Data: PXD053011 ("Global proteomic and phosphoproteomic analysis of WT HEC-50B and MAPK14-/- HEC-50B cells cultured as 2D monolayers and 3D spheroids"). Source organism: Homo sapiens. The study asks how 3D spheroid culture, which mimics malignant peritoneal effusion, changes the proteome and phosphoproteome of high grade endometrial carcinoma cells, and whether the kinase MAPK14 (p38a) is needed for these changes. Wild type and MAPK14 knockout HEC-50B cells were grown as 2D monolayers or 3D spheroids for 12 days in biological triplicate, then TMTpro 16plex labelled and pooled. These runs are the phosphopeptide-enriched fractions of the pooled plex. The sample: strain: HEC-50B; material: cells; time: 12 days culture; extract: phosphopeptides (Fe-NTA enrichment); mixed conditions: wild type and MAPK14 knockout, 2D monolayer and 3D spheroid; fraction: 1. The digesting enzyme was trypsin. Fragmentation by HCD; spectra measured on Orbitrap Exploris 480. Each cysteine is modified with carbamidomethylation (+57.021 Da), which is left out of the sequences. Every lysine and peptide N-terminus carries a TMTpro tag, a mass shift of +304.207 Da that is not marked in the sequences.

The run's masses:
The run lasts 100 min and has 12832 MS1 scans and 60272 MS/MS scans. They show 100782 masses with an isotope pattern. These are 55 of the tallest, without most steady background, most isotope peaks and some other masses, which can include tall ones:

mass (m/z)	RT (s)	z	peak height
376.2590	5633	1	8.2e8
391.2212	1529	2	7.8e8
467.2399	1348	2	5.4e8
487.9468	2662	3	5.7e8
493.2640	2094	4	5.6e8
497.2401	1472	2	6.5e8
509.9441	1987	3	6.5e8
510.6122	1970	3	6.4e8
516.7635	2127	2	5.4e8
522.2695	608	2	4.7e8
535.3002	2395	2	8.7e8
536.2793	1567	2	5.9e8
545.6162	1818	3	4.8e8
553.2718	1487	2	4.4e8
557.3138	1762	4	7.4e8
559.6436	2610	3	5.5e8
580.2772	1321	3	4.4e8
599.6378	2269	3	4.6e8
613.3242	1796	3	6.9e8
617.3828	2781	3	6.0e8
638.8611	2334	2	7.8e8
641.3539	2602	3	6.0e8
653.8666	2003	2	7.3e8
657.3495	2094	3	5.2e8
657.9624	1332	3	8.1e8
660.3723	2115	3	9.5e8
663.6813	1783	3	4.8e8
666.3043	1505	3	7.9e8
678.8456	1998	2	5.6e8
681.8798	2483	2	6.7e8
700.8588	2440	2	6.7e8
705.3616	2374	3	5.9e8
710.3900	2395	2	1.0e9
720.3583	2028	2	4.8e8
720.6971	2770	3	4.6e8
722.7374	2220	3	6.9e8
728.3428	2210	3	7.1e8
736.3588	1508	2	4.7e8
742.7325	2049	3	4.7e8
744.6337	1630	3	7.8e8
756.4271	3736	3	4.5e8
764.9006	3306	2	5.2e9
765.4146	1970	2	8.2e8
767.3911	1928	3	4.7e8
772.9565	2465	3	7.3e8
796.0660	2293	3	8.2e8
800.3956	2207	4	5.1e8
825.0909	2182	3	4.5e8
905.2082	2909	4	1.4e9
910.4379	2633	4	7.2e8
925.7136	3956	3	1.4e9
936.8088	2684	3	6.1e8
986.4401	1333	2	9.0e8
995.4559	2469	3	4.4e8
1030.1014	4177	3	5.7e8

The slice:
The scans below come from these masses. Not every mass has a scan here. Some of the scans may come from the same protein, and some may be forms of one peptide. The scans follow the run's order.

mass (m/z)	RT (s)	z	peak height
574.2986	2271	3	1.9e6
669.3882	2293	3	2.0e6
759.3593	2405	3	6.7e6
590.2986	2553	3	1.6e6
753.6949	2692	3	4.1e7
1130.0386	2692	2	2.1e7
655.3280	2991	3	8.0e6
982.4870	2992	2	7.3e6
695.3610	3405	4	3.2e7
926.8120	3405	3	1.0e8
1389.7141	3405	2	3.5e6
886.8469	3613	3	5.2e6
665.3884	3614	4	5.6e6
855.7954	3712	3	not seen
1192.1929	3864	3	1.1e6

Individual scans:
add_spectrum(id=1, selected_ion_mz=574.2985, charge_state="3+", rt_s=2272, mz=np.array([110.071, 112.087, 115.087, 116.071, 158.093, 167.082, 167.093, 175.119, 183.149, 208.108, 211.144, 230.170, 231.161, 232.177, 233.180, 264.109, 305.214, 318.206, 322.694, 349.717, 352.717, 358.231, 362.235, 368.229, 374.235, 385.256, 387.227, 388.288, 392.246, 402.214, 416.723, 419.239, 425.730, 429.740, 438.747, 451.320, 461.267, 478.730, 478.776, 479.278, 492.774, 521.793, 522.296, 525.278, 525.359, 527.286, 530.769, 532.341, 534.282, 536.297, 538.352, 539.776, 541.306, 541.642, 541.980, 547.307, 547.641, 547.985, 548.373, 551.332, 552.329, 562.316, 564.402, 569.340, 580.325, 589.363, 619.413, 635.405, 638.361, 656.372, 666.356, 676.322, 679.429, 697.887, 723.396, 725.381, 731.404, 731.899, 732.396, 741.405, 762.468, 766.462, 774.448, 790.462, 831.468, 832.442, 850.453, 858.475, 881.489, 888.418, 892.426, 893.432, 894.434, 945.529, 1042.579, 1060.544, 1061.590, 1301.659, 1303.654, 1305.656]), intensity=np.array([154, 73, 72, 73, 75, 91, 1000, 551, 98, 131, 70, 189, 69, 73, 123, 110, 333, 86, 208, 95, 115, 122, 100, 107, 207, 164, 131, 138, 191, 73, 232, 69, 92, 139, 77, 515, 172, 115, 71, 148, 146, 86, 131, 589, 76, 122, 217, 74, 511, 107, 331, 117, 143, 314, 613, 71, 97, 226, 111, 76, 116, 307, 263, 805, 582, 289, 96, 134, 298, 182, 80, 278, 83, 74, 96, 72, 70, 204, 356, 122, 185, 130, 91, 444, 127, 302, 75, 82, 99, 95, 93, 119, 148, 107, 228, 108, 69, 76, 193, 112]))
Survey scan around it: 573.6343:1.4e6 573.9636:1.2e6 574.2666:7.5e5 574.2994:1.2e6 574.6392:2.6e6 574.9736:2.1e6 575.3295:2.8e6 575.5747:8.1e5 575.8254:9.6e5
Peptide call: GLGGAGGGSS(ph)PSK as its M+1 isotope - 60%
Peak annotations: 305.21: whole tag; 318.21: y(3)++; 352.72: y(4)-H3PO4++; 362.24: b(1); 451.32: y(1); 532.34: b(3); 538.35: y(2); 541.31: prec-H3PO4+++; 541.64: prec-H3PO4+++ M+1; 541.98: prec-H3PO4+++ M+2; 589.36: b(4); 635.41: y(3); 774.45: b(7); 831.47: b(8)

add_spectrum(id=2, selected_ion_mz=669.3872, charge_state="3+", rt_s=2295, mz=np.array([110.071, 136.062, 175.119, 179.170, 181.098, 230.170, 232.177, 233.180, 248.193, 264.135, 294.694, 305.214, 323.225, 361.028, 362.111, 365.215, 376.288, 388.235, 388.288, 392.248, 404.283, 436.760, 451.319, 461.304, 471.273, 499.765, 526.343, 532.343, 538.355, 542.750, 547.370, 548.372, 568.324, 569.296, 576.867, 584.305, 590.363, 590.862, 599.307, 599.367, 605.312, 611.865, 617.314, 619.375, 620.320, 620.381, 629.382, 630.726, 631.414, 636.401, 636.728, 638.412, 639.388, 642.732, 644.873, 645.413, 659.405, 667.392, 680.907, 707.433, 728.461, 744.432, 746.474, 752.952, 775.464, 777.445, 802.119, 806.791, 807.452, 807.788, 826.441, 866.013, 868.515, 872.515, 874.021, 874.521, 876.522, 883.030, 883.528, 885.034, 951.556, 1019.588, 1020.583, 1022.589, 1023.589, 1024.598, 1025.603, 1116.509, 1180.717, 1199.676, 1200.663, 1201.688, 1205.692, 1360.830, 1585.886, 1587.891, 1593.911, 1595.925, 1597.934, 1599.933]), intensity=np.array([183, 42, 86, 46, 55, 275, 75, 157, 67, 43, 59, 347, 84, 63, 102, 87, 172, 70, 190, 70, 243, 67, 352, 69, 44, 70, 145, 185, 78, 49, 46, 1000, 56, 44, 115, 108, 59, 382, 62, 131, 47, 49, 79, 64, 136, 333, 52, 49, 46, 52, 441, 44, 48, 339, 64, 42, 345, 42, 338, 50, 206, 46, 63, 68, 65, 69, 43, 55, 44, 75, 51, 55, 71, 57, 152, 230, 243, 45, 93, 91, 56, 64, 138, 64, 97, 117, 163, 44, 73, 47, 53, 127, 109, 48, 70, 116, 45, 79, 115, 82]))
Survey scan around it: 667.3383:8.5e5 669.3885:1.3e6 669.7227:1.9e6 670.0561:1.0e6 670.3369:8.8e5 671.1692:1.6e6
Peptide call: VQSKEPT(ph)PK - 99%
Peak annotations: 305.21: whole tag; 376.29: a(1); 404.28: b(1); 451.32: y(1); 526.34: b(4)++; 532.34: b(2); 548.37: y(2); 590.86: b(5)++; 619.38: b(3); 631.41: y(3)-H3PO4; 636.73: prec-H3PO4+++; 639.39: b(6)++; 645.41: y(6)-H3PO4++; 659.41: int KEP; 680.91: b(7)-H3PO4++; 728.46: y(4)-H3PO4; 752.95: y(8)-H3PO4++; 777.45: int QSKE; 826.44: y(4); 1180.72: b(5)

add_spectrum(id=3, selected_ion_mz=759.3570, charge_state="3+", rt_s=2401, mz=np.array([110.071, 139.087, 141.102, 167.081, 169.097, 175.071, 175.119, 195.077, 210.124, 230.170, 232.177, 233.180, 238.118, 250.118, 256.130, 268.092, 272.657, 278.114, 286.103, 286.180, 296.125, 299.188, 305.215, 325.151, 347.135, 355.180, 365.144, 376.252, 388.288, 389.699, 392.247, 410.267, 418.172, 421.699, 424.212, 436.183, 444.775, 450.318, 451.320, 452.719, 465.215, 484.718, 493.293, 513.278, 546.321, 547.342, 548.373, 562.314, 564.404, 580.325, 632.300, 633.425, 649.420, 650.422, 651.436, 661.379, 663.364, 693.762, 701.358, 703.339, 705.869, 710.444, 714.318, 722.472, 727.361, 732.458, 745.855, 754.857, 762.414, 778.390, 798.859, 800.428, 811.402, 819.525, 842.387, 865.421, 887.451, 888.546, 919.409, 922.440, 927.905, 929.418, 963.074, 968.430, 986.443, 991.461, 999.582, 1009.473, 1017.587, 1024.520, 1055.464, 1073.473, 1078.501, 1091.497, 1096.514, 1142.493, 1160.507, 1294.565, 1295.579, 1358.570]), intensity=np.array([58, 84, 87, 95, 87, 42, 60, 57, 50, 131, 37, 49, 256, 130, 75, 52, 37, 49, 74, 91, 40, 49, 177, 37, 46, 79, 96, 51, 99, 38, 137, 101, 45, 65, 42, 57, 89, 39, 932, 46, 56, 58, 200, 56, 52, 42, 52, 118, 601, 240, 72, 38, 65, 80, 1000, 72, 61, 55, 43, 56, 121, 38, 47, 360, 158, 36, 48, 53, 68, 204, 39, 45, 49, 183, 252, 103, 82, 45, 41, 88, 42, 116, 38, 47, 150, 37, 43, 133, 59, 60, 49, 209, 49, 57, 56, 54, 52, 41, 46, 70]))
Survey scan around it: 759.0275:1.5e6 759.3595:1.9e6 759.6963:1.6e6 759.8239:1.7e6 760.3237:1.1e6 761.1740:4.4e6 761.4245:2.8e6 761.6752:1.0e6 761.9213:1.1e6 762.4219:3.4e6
Peptide call: STSM(ox)DSGSSES(ph)PASLK as its M+1 isotope - 99%
Peak annotations: 141.10: int PA-CO; 169.10: int PA; 175.07: int SS; 238.12: int PAS-H2O; 256.13: int PAS; 305.22: whole tag; 392.25: b(1); 410.27: y(5)++; 444.78: y(6)-H3PO4++; 451.32: y(1); 493.29: b(2); 562.31: b(3)-H2O; 564.40: y(2); 580.33: b(3); 633.43: y(3)-H2O; 651.44: y(3); 663.36: b(4)-CH4SO; 722.47: y(4); 727.36: b(4); 778.39: b(5)-CH4SO; 819.53: y(5); 842.39: b(5); 865.42: b(6)-CH4SO; 888.55: y(6)-H3PO4; 922.44: b(7)-CH4SO; 929.42: b(6); 968.43: b(7)-H2O; 986.44: b(7); 1009.47: b(8)-CH4SO; 1017.59: y(7)-H3PO4; 1055.46: b(8)-H2O; 1073.47: b(8); 1096.51: b(9)-CH4SO; 1142.49: b(9)-H2O; 1160.51: b(9); 1358.57: b(11)-H3PO4

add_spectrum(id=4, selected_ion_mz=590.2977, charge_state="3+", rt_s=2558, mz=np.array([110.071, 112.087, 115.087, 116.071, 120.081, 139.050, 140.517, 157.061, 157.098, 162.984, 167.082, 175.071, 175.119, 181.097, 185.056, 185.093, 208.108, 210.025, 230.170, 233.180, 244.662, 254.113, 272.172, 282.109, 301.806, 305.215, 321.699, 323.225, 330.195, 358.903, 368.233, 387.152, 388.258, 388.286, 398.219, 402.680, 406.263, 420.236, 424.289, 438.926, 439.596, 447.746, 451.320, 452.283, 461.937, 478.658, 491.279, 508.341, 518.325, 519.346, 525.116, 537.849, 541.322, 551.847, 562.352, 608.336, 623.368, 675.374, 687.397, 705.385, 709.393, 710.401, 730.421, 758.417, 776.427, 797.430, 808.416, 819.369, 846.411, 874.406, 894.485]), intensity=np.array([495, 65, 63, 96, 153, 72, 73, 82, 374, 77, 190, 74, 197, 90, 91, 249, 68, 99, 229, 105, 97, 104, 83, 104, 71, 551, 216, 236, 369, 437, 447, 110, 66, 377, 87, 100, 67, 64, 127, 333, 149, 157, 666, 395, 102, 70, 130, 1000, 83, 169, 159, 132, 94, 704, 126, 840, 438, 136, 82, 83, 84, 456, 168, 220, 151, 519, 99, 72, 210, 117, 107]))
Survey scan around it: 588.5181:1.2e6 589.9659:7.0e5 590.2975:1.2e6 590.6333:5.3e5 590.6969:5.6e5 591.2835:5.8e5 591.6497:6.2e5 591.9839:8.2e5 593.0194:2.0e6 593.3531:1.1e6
Peptide call: FSS(ph)PAPSSDGK as its M+1 isotope - 80%; or FS(ph)SPAPSSDGK as its M+1 isotope - 15%
The fragments leave the site open.
Peak annotations for the leading candidate: 120.08: F immonium; 305.22: whole tag; 387.15: int PSSD; 424.29: a(1); 447.75: y(6)++; 451.32: y(1); 452.28: b(1); 508.34: y(2); 608.34: b(3)-H3PO4; 623.37: y(3); 705.39: b(4)-H3PO4; 710.40: y(4); 776.43: b(5)-H3PO4; 797.43: y(5); 846.41: a(5); 874.41: b(5); 894.49: y(6)

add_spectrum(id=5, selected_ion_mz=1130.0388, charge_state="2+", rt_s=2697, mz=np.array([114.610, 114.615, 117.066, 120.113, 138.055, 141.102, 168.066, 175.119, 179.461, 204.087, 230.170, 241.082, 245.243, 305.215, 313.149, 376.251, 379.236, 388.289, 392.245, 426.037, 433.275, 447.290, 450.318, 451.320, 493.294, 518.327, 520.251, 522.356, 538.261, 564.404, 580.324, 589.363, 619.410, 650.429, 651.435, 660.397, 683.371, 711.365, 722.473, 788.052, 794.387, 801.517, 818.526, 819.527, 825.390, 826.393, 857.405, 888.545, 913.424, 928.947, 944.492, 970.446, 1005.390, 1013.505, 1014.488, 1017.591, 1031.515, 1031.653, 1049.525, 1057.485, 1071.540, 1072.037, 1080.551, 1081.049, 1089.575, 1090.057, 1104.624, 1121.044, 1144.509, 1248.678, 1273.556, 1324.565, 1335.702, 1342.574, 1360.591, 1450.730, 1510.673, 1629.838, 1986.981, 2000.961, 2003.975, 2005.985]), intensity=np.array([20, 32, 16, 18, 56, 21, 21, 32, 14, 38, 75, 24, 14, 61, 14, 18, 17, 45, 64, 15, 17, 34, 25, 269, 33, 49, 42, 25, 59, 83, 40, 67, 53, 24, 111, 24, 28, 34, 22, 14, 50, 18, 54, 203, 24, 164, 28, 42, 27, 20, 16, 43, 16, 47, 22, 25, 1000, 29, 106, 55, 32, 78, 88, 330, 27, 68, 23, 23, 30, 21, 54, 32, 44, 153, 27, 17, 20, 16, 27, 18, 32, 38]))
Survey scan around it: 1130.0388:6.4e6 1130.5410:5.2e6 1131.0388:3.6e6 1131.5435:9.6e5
Peptide call: STSMDSGSSES(ph)PASLK - 99%
Peak annotations: 305.22: whole tag; 392.25: b(1); 451.32: y(1); 493.29: b(2); 564.40: y(2); 580.32: b(3); 651.44: y(3); 683.37: a(4); 711.37: b(4); 722.47: y(4); 801.52: y(5)-H2O; 819.53: y(5); 826.39: b(5); 888.55: y(6)-H3PO4; 913.42: b(6); 970.45: b(7); 1017.59: y(7)-H3PO4; 1057.49: b(8); 1081.05: prec-H3PO4++; 1104.62: y(8)-H3PO4; 1121.04: prec-H2O++; 1144.51: b(9); 1248.68: y(10)-H3PO4; 1273.56: b(10); 1335.70: y(11)-H3PO4; 1342.57: b(11)-H3PO4; 1450.73: y(12)-H3PO4; 1510.67: b(13)-H3PO4

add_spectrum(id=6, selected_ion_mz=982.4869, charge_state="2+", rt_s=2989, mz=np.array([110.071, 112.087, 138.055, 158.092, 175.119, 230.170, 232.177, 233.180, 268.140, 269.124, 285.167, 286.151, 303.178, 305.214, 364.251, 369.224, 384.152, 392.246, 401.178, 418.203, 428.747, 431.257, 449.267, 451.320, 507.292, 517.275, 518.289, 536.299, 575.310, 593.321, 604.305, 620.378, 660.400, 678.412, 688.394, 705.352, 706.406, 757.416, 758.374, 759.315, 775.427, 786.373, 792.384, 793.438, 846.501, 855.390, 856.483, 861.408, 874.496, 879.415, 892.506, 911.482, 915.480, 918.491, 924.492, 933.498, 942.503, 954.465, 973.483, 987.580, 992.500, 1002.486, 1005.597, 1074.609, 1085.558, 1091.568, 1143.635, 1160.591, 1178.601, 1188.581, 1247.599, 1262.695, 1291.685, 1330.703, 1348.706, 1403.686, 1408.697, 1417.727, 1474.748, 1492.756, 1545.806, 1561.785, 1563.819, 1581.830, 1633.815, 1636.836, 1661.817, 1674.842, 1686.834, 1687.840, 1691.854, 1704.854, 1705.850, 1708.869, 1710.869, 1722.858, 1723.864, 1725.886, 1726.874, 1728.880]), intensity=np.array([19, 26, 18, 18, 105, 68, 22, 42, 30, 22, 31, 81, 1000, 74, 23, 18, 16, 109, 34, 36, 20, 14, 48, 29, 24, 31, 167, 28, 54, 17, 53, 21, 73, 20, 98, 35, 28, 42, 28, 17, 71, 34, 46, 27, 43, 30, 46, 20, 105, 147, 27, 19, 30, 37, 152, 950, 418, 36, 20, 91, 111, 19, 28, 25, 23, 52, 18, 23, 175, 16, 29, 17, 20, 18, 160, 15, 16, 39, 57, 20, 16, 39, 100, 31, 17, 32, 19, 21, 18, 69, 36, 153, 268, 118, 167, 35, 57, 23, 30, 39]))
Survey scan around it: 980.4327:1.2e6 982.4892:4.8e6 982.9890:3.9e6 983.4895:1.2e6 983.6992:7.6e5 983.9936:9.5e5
Peptide call: SGS(ph)GISVISSTSVDQR - 99%
Peak annotations: 112.09: R-NH3 immonium; 158.09: y(1)-NH3; 175.12: y(1); 285.17: y(2)-H2O; 286.15: y(2)-NH3; 303.18: y(2); 305.21: whole tag; 364.25: a(1); 392.25: b(1); 401.18: y(3)-NH3; 418.20: y(3); 431.26: b(2)-H2O; 449.27: b(2); 517.28: y(4); 518.29: b(3)-H3PO4; 575.31: b(4)-H3PO4; 604.31: y(5); 688.39: b(5)-H3PO4; 705.35: y(6); 758.37: a(5); 775.43: b(6)-H3PO4; 786.37: b(5); 792.38: y(7); 855.39: b(6)-H2O; 861.41: y(8)-H2O; 874.50: b(7)-H3PO4; 879.42: y(8); 933.50: prec-H3PO4++; 954.47: b(7)-H2O; 973.48: prec-H2O++; 987.58: b(8)-H3PO4; 992.50: y(9); 1074.61: b(9)-H3PO4; 1085.56: b(8); 1091.57: y(10); 1160.59: y(11)-H2O; 1178.60: y(11); 1262.70: b(11)-H3PO4; 1291.69: y(12); 1330.70: y(13)-H2O; 1348.71: y(13); 1417.73: y(14)-H3PO4; 1474.75: y(15)-H3PO4; 1563.82: b(14)-H3PO4

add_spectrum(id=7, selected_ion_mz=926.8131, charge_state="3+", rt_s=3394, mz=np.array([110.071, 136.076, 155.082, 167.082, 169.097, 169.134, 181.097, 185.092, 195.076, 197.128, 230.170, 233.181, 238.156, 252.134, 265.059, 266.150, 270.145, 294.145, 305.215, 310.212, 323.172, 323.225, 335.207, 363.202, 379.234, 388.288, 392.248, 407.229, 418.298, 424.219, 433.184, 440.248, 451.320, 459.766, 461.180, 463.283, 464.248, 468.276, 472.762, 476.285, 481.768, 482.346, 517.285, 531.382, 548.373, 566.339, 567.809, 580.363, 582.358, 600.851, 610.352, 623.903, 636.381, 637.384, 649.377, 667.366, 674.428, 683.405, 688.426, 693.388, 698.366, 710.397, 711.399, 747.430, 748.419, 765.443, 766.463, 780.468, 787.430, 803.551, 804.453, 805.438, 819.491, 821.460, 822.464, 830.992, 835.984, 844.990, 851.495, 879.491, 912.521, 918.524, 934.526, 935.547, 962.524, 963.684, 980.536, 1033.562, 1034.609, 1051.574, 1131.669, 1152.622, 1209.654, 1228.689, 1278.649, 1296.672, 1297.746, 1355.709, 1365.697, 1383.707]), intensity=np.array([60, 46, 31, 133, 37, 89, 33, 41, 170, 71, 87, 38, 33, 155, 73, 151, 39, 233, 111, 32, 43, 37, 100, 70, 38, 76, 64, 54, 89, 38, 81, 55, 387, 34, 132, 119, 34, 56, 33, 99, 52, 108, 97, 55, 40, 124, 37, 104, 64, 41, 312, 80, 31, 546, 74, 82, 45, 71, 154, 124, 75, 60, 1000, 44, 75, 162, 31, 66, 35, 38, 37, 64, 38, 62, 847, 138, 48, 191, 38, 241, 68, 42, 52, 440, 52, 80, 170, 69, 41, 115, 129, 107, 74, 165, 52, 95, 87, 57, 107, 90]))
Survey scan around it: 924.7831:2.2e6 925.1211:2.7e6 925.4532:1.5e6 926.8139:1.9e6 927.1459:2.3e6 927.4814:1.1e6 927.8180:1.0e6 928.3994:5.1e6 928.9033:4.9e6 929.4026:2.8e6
Peptide call: SAFTPATATGSSPS(ph)PVLGQGEK - 99%
Peak annotations: 167.08: int SP-H2O; 169.10: int PA; 169.13: int PV-CO; 185.09: int SP; 197.13: int PV; 252.13: int TPA-H2O; 265.06: int PS(ph); 270.15: int TPA; 305.22: whole tag; 310.21: int PVL; 392.25: b(1); 451.32: y(1); 459.77: y(6)-NH3++; 461.18: int PS(ph)PV; 463.28: b(2); 468.28: y(6)++; 566.34: y(8)++; 580.36: y(2); 582.36: a(3); 600.85: y(9)-H3PO4++; 610.35: b(3); 637.38: y(3); 649.38: y(10)-H3PO4++; 683.41: a(4); 693.39: b(4)-H2O; 698.37: y(10)++; 711.40: b(4); 747.43: y(4)-H2O; 748.42: y(4)-NH3; 765.44: y(4); 804.45: y(5)-H2O; 805.44: y(5)-NH3; 822.46: y(5); 851.50: a(6); 879.49: b(6); 918.52: y(6)-NH3; 935.55: y(6); 962.52: b(7)-H2O; 980.54: b(7); 1033.56: b(8)-H2O; 1034.61: y(7); 1051.57: b(8); 1131.67: y(8); 1152.62: b(9); 1209.65: b(10); 1296.67: b(11); 1297.75: y(10)-H3PO4; 1355.71: a(12); 1365.70: b(12)-H2O; 1383.71: b(12)

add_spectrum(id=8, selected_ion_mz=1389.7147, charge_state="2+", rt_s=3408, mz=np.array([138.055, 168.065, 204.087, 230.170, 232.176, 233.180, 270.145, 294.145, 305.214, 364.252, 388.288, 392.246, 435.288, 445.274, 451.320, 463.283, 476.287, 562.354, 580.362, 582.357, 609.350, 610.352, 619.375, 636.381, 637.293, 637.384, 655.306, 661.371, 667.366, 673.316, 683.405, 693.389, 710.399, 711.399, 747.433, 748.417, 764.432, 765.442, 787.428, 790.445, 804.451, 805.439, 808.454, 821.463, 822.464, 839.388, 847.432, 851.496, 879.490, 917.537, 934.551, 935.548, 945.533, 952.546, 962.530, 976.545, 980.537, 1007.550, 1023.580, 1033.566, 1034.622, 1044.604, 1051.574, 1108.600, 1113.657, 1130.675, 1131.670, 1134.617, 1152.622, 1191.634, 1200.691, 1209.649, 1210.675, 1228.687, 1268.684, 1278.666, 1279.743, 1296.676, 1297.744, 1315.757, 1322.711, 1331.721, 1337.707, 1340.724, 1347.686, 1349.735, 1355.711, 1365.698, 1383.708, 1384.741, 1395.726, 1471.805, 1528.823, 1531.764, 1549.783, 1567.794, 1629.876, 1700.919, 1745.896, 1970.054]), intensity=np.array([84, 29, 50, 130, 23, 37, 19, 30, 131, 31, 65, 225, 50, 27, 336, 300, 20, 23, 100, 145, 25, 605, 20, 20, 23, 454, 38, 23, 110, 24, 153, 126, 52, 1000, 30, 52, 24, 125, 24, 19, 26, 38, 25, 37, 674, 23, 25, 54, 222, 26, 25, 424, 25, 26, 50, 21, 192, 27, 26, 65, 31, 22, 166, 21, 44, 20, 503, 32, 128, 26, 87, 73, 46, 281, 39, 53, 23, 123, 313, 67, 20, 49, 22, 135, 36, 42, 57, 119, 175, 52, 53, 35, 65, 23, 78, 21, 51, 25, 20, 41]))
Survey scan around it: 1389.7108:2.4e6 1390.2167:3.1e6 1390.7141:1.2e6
The same neutral mass as scan 7, in a different charge state and at about the same time. Recurring here: that scan's y(1), y(2), y(3), y(4), y(5), y(6), y(7) and y(8).
Peptide call: SAFTPATATGSSPS(ph)PVLGQGEK - 99%
Peak annotations: 270.15: int TPA; 305.21: whole tag; 364.25: a(1); 392.25: b(1); 435.29: a(2); 445.27: b(2)-H2O; 451.32: y(1); 463.28: b(2); 562.35: y(2)-H2O; 580.36: y(2); 582.36: a(3); 610.35: b(3); 619.38: y(3)-H2O; 637.38: y(3); 683.41: a(4); 693.39: b(4)-H2O; 711.40: b(4); 747.43: y(4)-H2O; 748.42: y(4)-NH3; 765.44: y(4); 790.45: b(5)-H2O; 804.45: y(5)-H2O; 805.44: y(5)-NH3; 808.45: b(5); 822.46: y(5); 851.50: a(6); 879.49: b(6); 917.54: y(6)-H2O; 935.55: y(6); 952.55: a(7); 962.53: b(7)-H2O; 980.54: b(7); 1023.58: a(8); 1033.57: b(8)-H2O; 1034.62: y(7); 1051.57: b(8); 1113.66: y(8)-H2O; 1131.67: y(8); 1134.62: b(9)-H2O; 1152.62: b(9); 1191.63: b(10)-H2O; 1200.69: y(9)-H3PO4; 1209.65: b(10); 1268.68: a(11); 1278.67: b(11)-H2O; 1296.68: b(11); 1297.74: y(10)-H3PO4; 1340.72: prec-H3PO4++; 1355.71: a(12); 1365.70: b(12)-H2O; 1383.71: b(12); 1395.73: y(10); 1471.81: y(12)-H3PO4; 1528.82: y(13)-H3PO4; 1549.78: b(14)-H3PO4; 1629.88: y(14)-H3PO4; 1700.92: y(15)-H3PO4; 1745.90: b(16)-H3PO4; 1970.05: y(18)-H3PO4

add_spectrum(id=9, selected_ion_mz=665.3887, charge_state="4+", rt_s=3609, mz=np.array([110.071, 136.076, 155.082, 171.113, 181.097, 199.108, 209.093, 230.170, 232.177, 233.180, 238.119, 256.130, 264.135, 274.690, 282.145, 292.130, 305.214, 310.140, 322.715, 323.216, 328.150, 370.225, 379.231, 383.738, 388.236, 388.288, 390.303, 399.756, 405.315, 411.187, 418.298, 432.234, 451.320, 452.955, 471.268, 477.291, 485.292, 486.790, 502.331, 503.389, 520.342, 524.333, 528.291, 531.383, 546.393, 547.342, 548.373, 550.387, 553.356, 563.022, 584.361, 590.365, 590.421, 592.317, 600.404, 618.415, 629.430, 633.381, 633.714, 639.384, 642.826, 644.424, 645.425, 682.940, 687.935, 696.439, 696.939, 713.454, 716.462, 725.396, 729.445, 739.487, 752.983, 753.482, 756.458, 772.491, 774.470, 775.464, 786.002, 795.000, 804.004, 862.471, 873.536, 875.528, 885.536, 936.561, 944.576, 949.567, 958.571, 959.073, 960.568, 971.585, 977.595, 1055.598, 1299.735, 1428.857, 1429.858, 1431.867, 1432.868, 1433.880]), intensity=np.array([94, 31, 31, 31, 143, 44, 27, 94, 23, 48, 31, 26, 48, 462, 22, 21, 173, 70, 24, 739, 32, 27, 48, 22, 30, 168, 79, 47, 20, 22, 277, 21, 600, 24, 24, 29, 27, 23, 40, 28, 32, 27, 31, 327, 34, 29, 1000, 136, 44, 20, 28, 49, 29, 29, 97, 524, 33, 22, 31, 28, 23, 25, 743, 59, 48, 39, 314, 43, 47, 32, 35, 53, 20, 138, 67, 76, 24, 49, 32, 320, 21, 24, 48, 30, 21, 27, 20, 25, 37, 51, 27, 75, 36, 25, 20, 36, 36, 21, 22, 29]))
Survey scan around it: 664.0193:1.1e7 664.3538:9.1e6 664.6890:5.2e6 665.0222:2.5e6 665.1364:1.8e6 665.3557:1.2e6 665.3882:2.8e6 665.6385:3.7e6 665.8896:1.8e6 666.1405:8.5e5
Peptide call: LLSPGTSKIT(ph)PTEPPK - 99%
Peak annotations: 155.08: int PG; 171.11: int PT-CO; 181.10: int PT-H2O; 199.11: int PT; 238.12: int PGT-H2O; 256.13: int PGT; 274.69: y(2)++; 305.21: whole tag; 310.14: int PTE-H2O; 323.22: y(3)++; 328.15: int PTE; 390.30: a(1); 418.30: b(1); 451.32: y(1); 486.79: y(6)++; 502.33: int SK-H2O; 503.39: a(2); 520.34: int SK; 531.38: b(2); 546.39: int KI; 548.37: y(2); 590.42: a(3); 600.40: b(3)-H2O; 618.42: b(3); 645.43: y(3); 687.94: b(8)-H2O++; 696.94: b(8)++; 753.48: b(9)++; 756.46: y(4)-H2O; 772.49: b(5); 774.47: y(4); 775.46: int PGTSK; 795.00: b(10)-H3PO4++; 873.54: b(6); 958.57: b(13)-H3PO4++; 959.07: b(13)-H3PO4++ M+1; 960.57: b(7); 1055.60: y(7)-H3PO4

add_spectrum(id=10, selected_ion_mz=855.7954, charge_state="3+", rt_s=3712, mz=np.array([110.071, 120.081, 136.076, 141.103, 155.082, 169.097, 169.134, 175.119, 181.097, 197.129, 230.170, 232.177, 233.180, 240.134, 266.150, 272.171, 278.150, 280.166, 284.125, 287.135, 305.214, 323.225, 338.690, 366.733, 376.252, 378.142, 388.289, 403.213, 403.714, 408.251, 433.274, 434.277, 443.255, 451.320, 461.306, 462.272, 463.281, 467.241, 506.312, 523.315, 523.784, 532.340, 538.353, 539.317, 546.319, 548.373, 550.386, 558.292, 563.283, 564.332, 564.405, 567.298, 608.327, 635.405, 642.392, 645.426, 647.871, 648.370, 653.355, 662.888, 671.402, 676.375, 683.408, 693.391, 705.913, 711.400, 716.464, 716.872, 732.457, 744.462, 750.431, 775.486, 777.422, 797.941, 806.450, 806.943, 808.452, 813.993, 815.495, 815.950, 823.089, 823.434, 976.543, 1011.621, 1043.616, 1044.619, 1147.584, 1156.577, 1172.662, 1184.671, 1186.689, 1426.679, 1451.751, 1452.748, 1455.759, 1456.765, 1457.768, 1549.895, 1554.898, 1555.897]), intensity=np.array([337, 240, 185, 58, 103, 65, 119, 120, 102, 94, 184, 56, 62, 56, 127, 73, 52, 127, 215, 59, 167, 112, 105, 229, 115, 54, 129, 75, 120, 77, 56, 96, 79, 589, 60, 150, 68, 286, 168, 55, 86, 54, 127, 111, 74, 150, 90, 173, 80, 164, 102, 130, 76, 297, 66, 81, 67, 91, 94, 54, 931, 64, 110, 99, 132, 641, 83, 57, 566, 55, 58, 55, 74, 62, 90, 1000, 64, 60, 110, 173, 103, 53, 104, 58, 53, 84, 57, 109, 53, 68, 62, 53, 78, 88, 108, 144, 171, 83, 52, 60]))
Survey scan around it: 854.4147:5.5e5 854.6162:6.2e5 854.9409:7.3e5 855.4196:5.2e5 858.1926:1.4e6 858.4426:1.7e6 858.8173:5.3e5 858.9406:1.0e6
Peptide call: ASTFPPAPVPGEPVT(ph)PPSK as its M+1 isotope - 99%
Peak annotations: 120.08: F immonium; 266.15: int PPA; 284.13: int PGE; 305.21: whole tag; 366.73: y(4)++; 376.25: b(1); 378.14: int PVT(ph); 408.25: y(5)-H3PO4++; 451.32: y(1); 462.27: int PPAPV; 463.28: b(2); 506.31: y(7)-H3PO4++; 538.35: y(2); 546.32: b(3)-H2O; 564.33: b(3); 635.41: y(3); 647.87: y(10)-H3PO4++; 648.37: y(10)-H3PO4++ M+1; 683.41: a(4); 693.39: b(4)-H2O; 711.40: b(4); 732.46: y(4); 808.45: b(5); 815.50: y(5)-H3PO4; 976.54: b(7); 1011.62: y(7)-H3PO4; 1172.66: b(9)

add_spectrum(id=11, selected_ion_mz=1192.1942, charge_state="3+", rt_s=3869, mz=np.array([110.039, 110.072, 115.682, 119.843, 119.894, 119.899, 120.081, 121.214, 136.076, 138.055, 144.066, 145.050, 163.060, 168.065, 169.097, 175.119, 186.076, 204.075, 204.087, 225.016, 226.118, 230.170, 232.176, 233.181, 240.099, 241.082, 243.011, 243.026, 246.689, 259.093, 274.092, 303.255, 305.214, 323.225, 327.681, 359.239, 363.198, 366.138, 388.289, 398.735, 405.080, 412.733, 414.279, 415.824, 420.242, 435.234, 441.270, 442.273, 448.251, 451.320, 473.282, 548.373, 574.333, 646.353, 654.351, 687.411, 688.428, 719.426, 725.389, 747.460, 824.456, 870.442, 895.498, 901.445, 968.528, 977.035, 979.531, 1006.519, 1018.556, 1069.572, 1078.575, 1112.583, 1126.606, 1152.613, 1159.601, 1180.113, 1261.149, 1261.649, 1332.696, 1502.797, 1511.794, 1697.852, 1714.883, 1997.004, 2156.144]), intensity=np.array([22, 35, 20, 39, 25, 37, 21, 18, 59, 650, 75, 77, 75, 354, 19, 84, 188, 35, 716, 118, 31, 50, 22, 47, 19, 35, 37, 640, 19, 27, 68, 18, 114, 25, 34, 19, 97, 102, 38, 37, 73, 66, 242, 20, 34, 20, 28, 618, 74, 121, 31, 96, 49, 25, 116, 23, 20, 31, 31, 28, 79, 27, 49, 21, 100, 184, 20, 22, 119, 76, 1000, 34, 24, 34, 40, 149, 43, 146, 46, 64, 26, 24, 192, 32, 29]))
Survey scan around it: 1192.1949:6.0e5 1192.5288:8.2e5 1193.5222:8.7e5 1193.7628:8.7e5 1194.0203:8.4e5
Peptide call: unassigned

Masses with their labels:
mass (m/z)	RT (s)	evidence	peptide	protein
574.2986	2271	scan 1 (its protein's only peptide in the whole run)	GLGGAGGGSS(ph)PSK as its M+1 isotope (uncertain)	SZT2, if the peptide is right (rests on one peptide)
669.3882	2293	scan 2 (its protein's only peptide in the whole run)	VQSKEPT(ph)PK	SZT2 (rests on one peptide)
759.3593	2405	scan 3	STSM(ox)DSGSSES(ph)PASLK as its M+1 isotope	ITSN1
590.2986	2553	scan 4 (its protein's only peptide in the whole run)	FSS(ph)PAPSSDGK as its M+1 isotope (site uncertain)	PHF12 (rests on one peptide)
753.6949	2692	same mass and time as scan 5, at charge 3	STSMDSGSSES(ph)PASLK	ITSN1
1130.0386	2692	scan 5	STSMDSGSSES(ph)PASLK	ITSN1
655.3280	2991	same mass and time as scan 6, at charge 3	SGS(ph)GISVISSTSVDQR	ITSN1
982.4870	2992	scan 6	SGS(ph)GISVISSTSVDQR	ITSN1
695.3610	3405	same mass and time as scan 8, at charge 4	SAFTPATATGSSPS(ph)PVLGQGEK	ITSN1
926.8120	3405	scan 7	SAFTPATATGSSPS(ph)PVLGQGEK	ITSN1
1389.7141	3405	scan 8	SAFTPATATGSSPS(ph)PVLGQGEK	ITSN1
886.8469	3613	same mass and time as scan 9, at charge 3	LLSPGTSKIT(ph)PTEPPK	ITSN1
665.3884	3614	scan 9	LLSPGTSKIT(ph)PTEPPK	ITSN1
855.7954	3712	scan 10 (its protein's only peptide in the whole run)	ASTFPPAPVPGEPVT(ph)PPSK as its M+1 isotope	SZT2 (rests on one peptide)
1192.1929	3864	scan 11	unlabelled	-

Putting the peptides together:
- Scans 2 and 10: 2 peptides of KICSTOR complex protein SZT2 (SZT2, Q5T011). These scans cover residues 697-705 and 2420-2438 of its 3432 residues. Scan 1 may belong here too.
- Scans 3, 5, 6, 7, 8 and 9: 4 peptides of Intersectin-1 (ITSN1, Q15811). These scans cover residues 313-328, 891-912, 976-991 and 1135-1150 of its 1721 residues.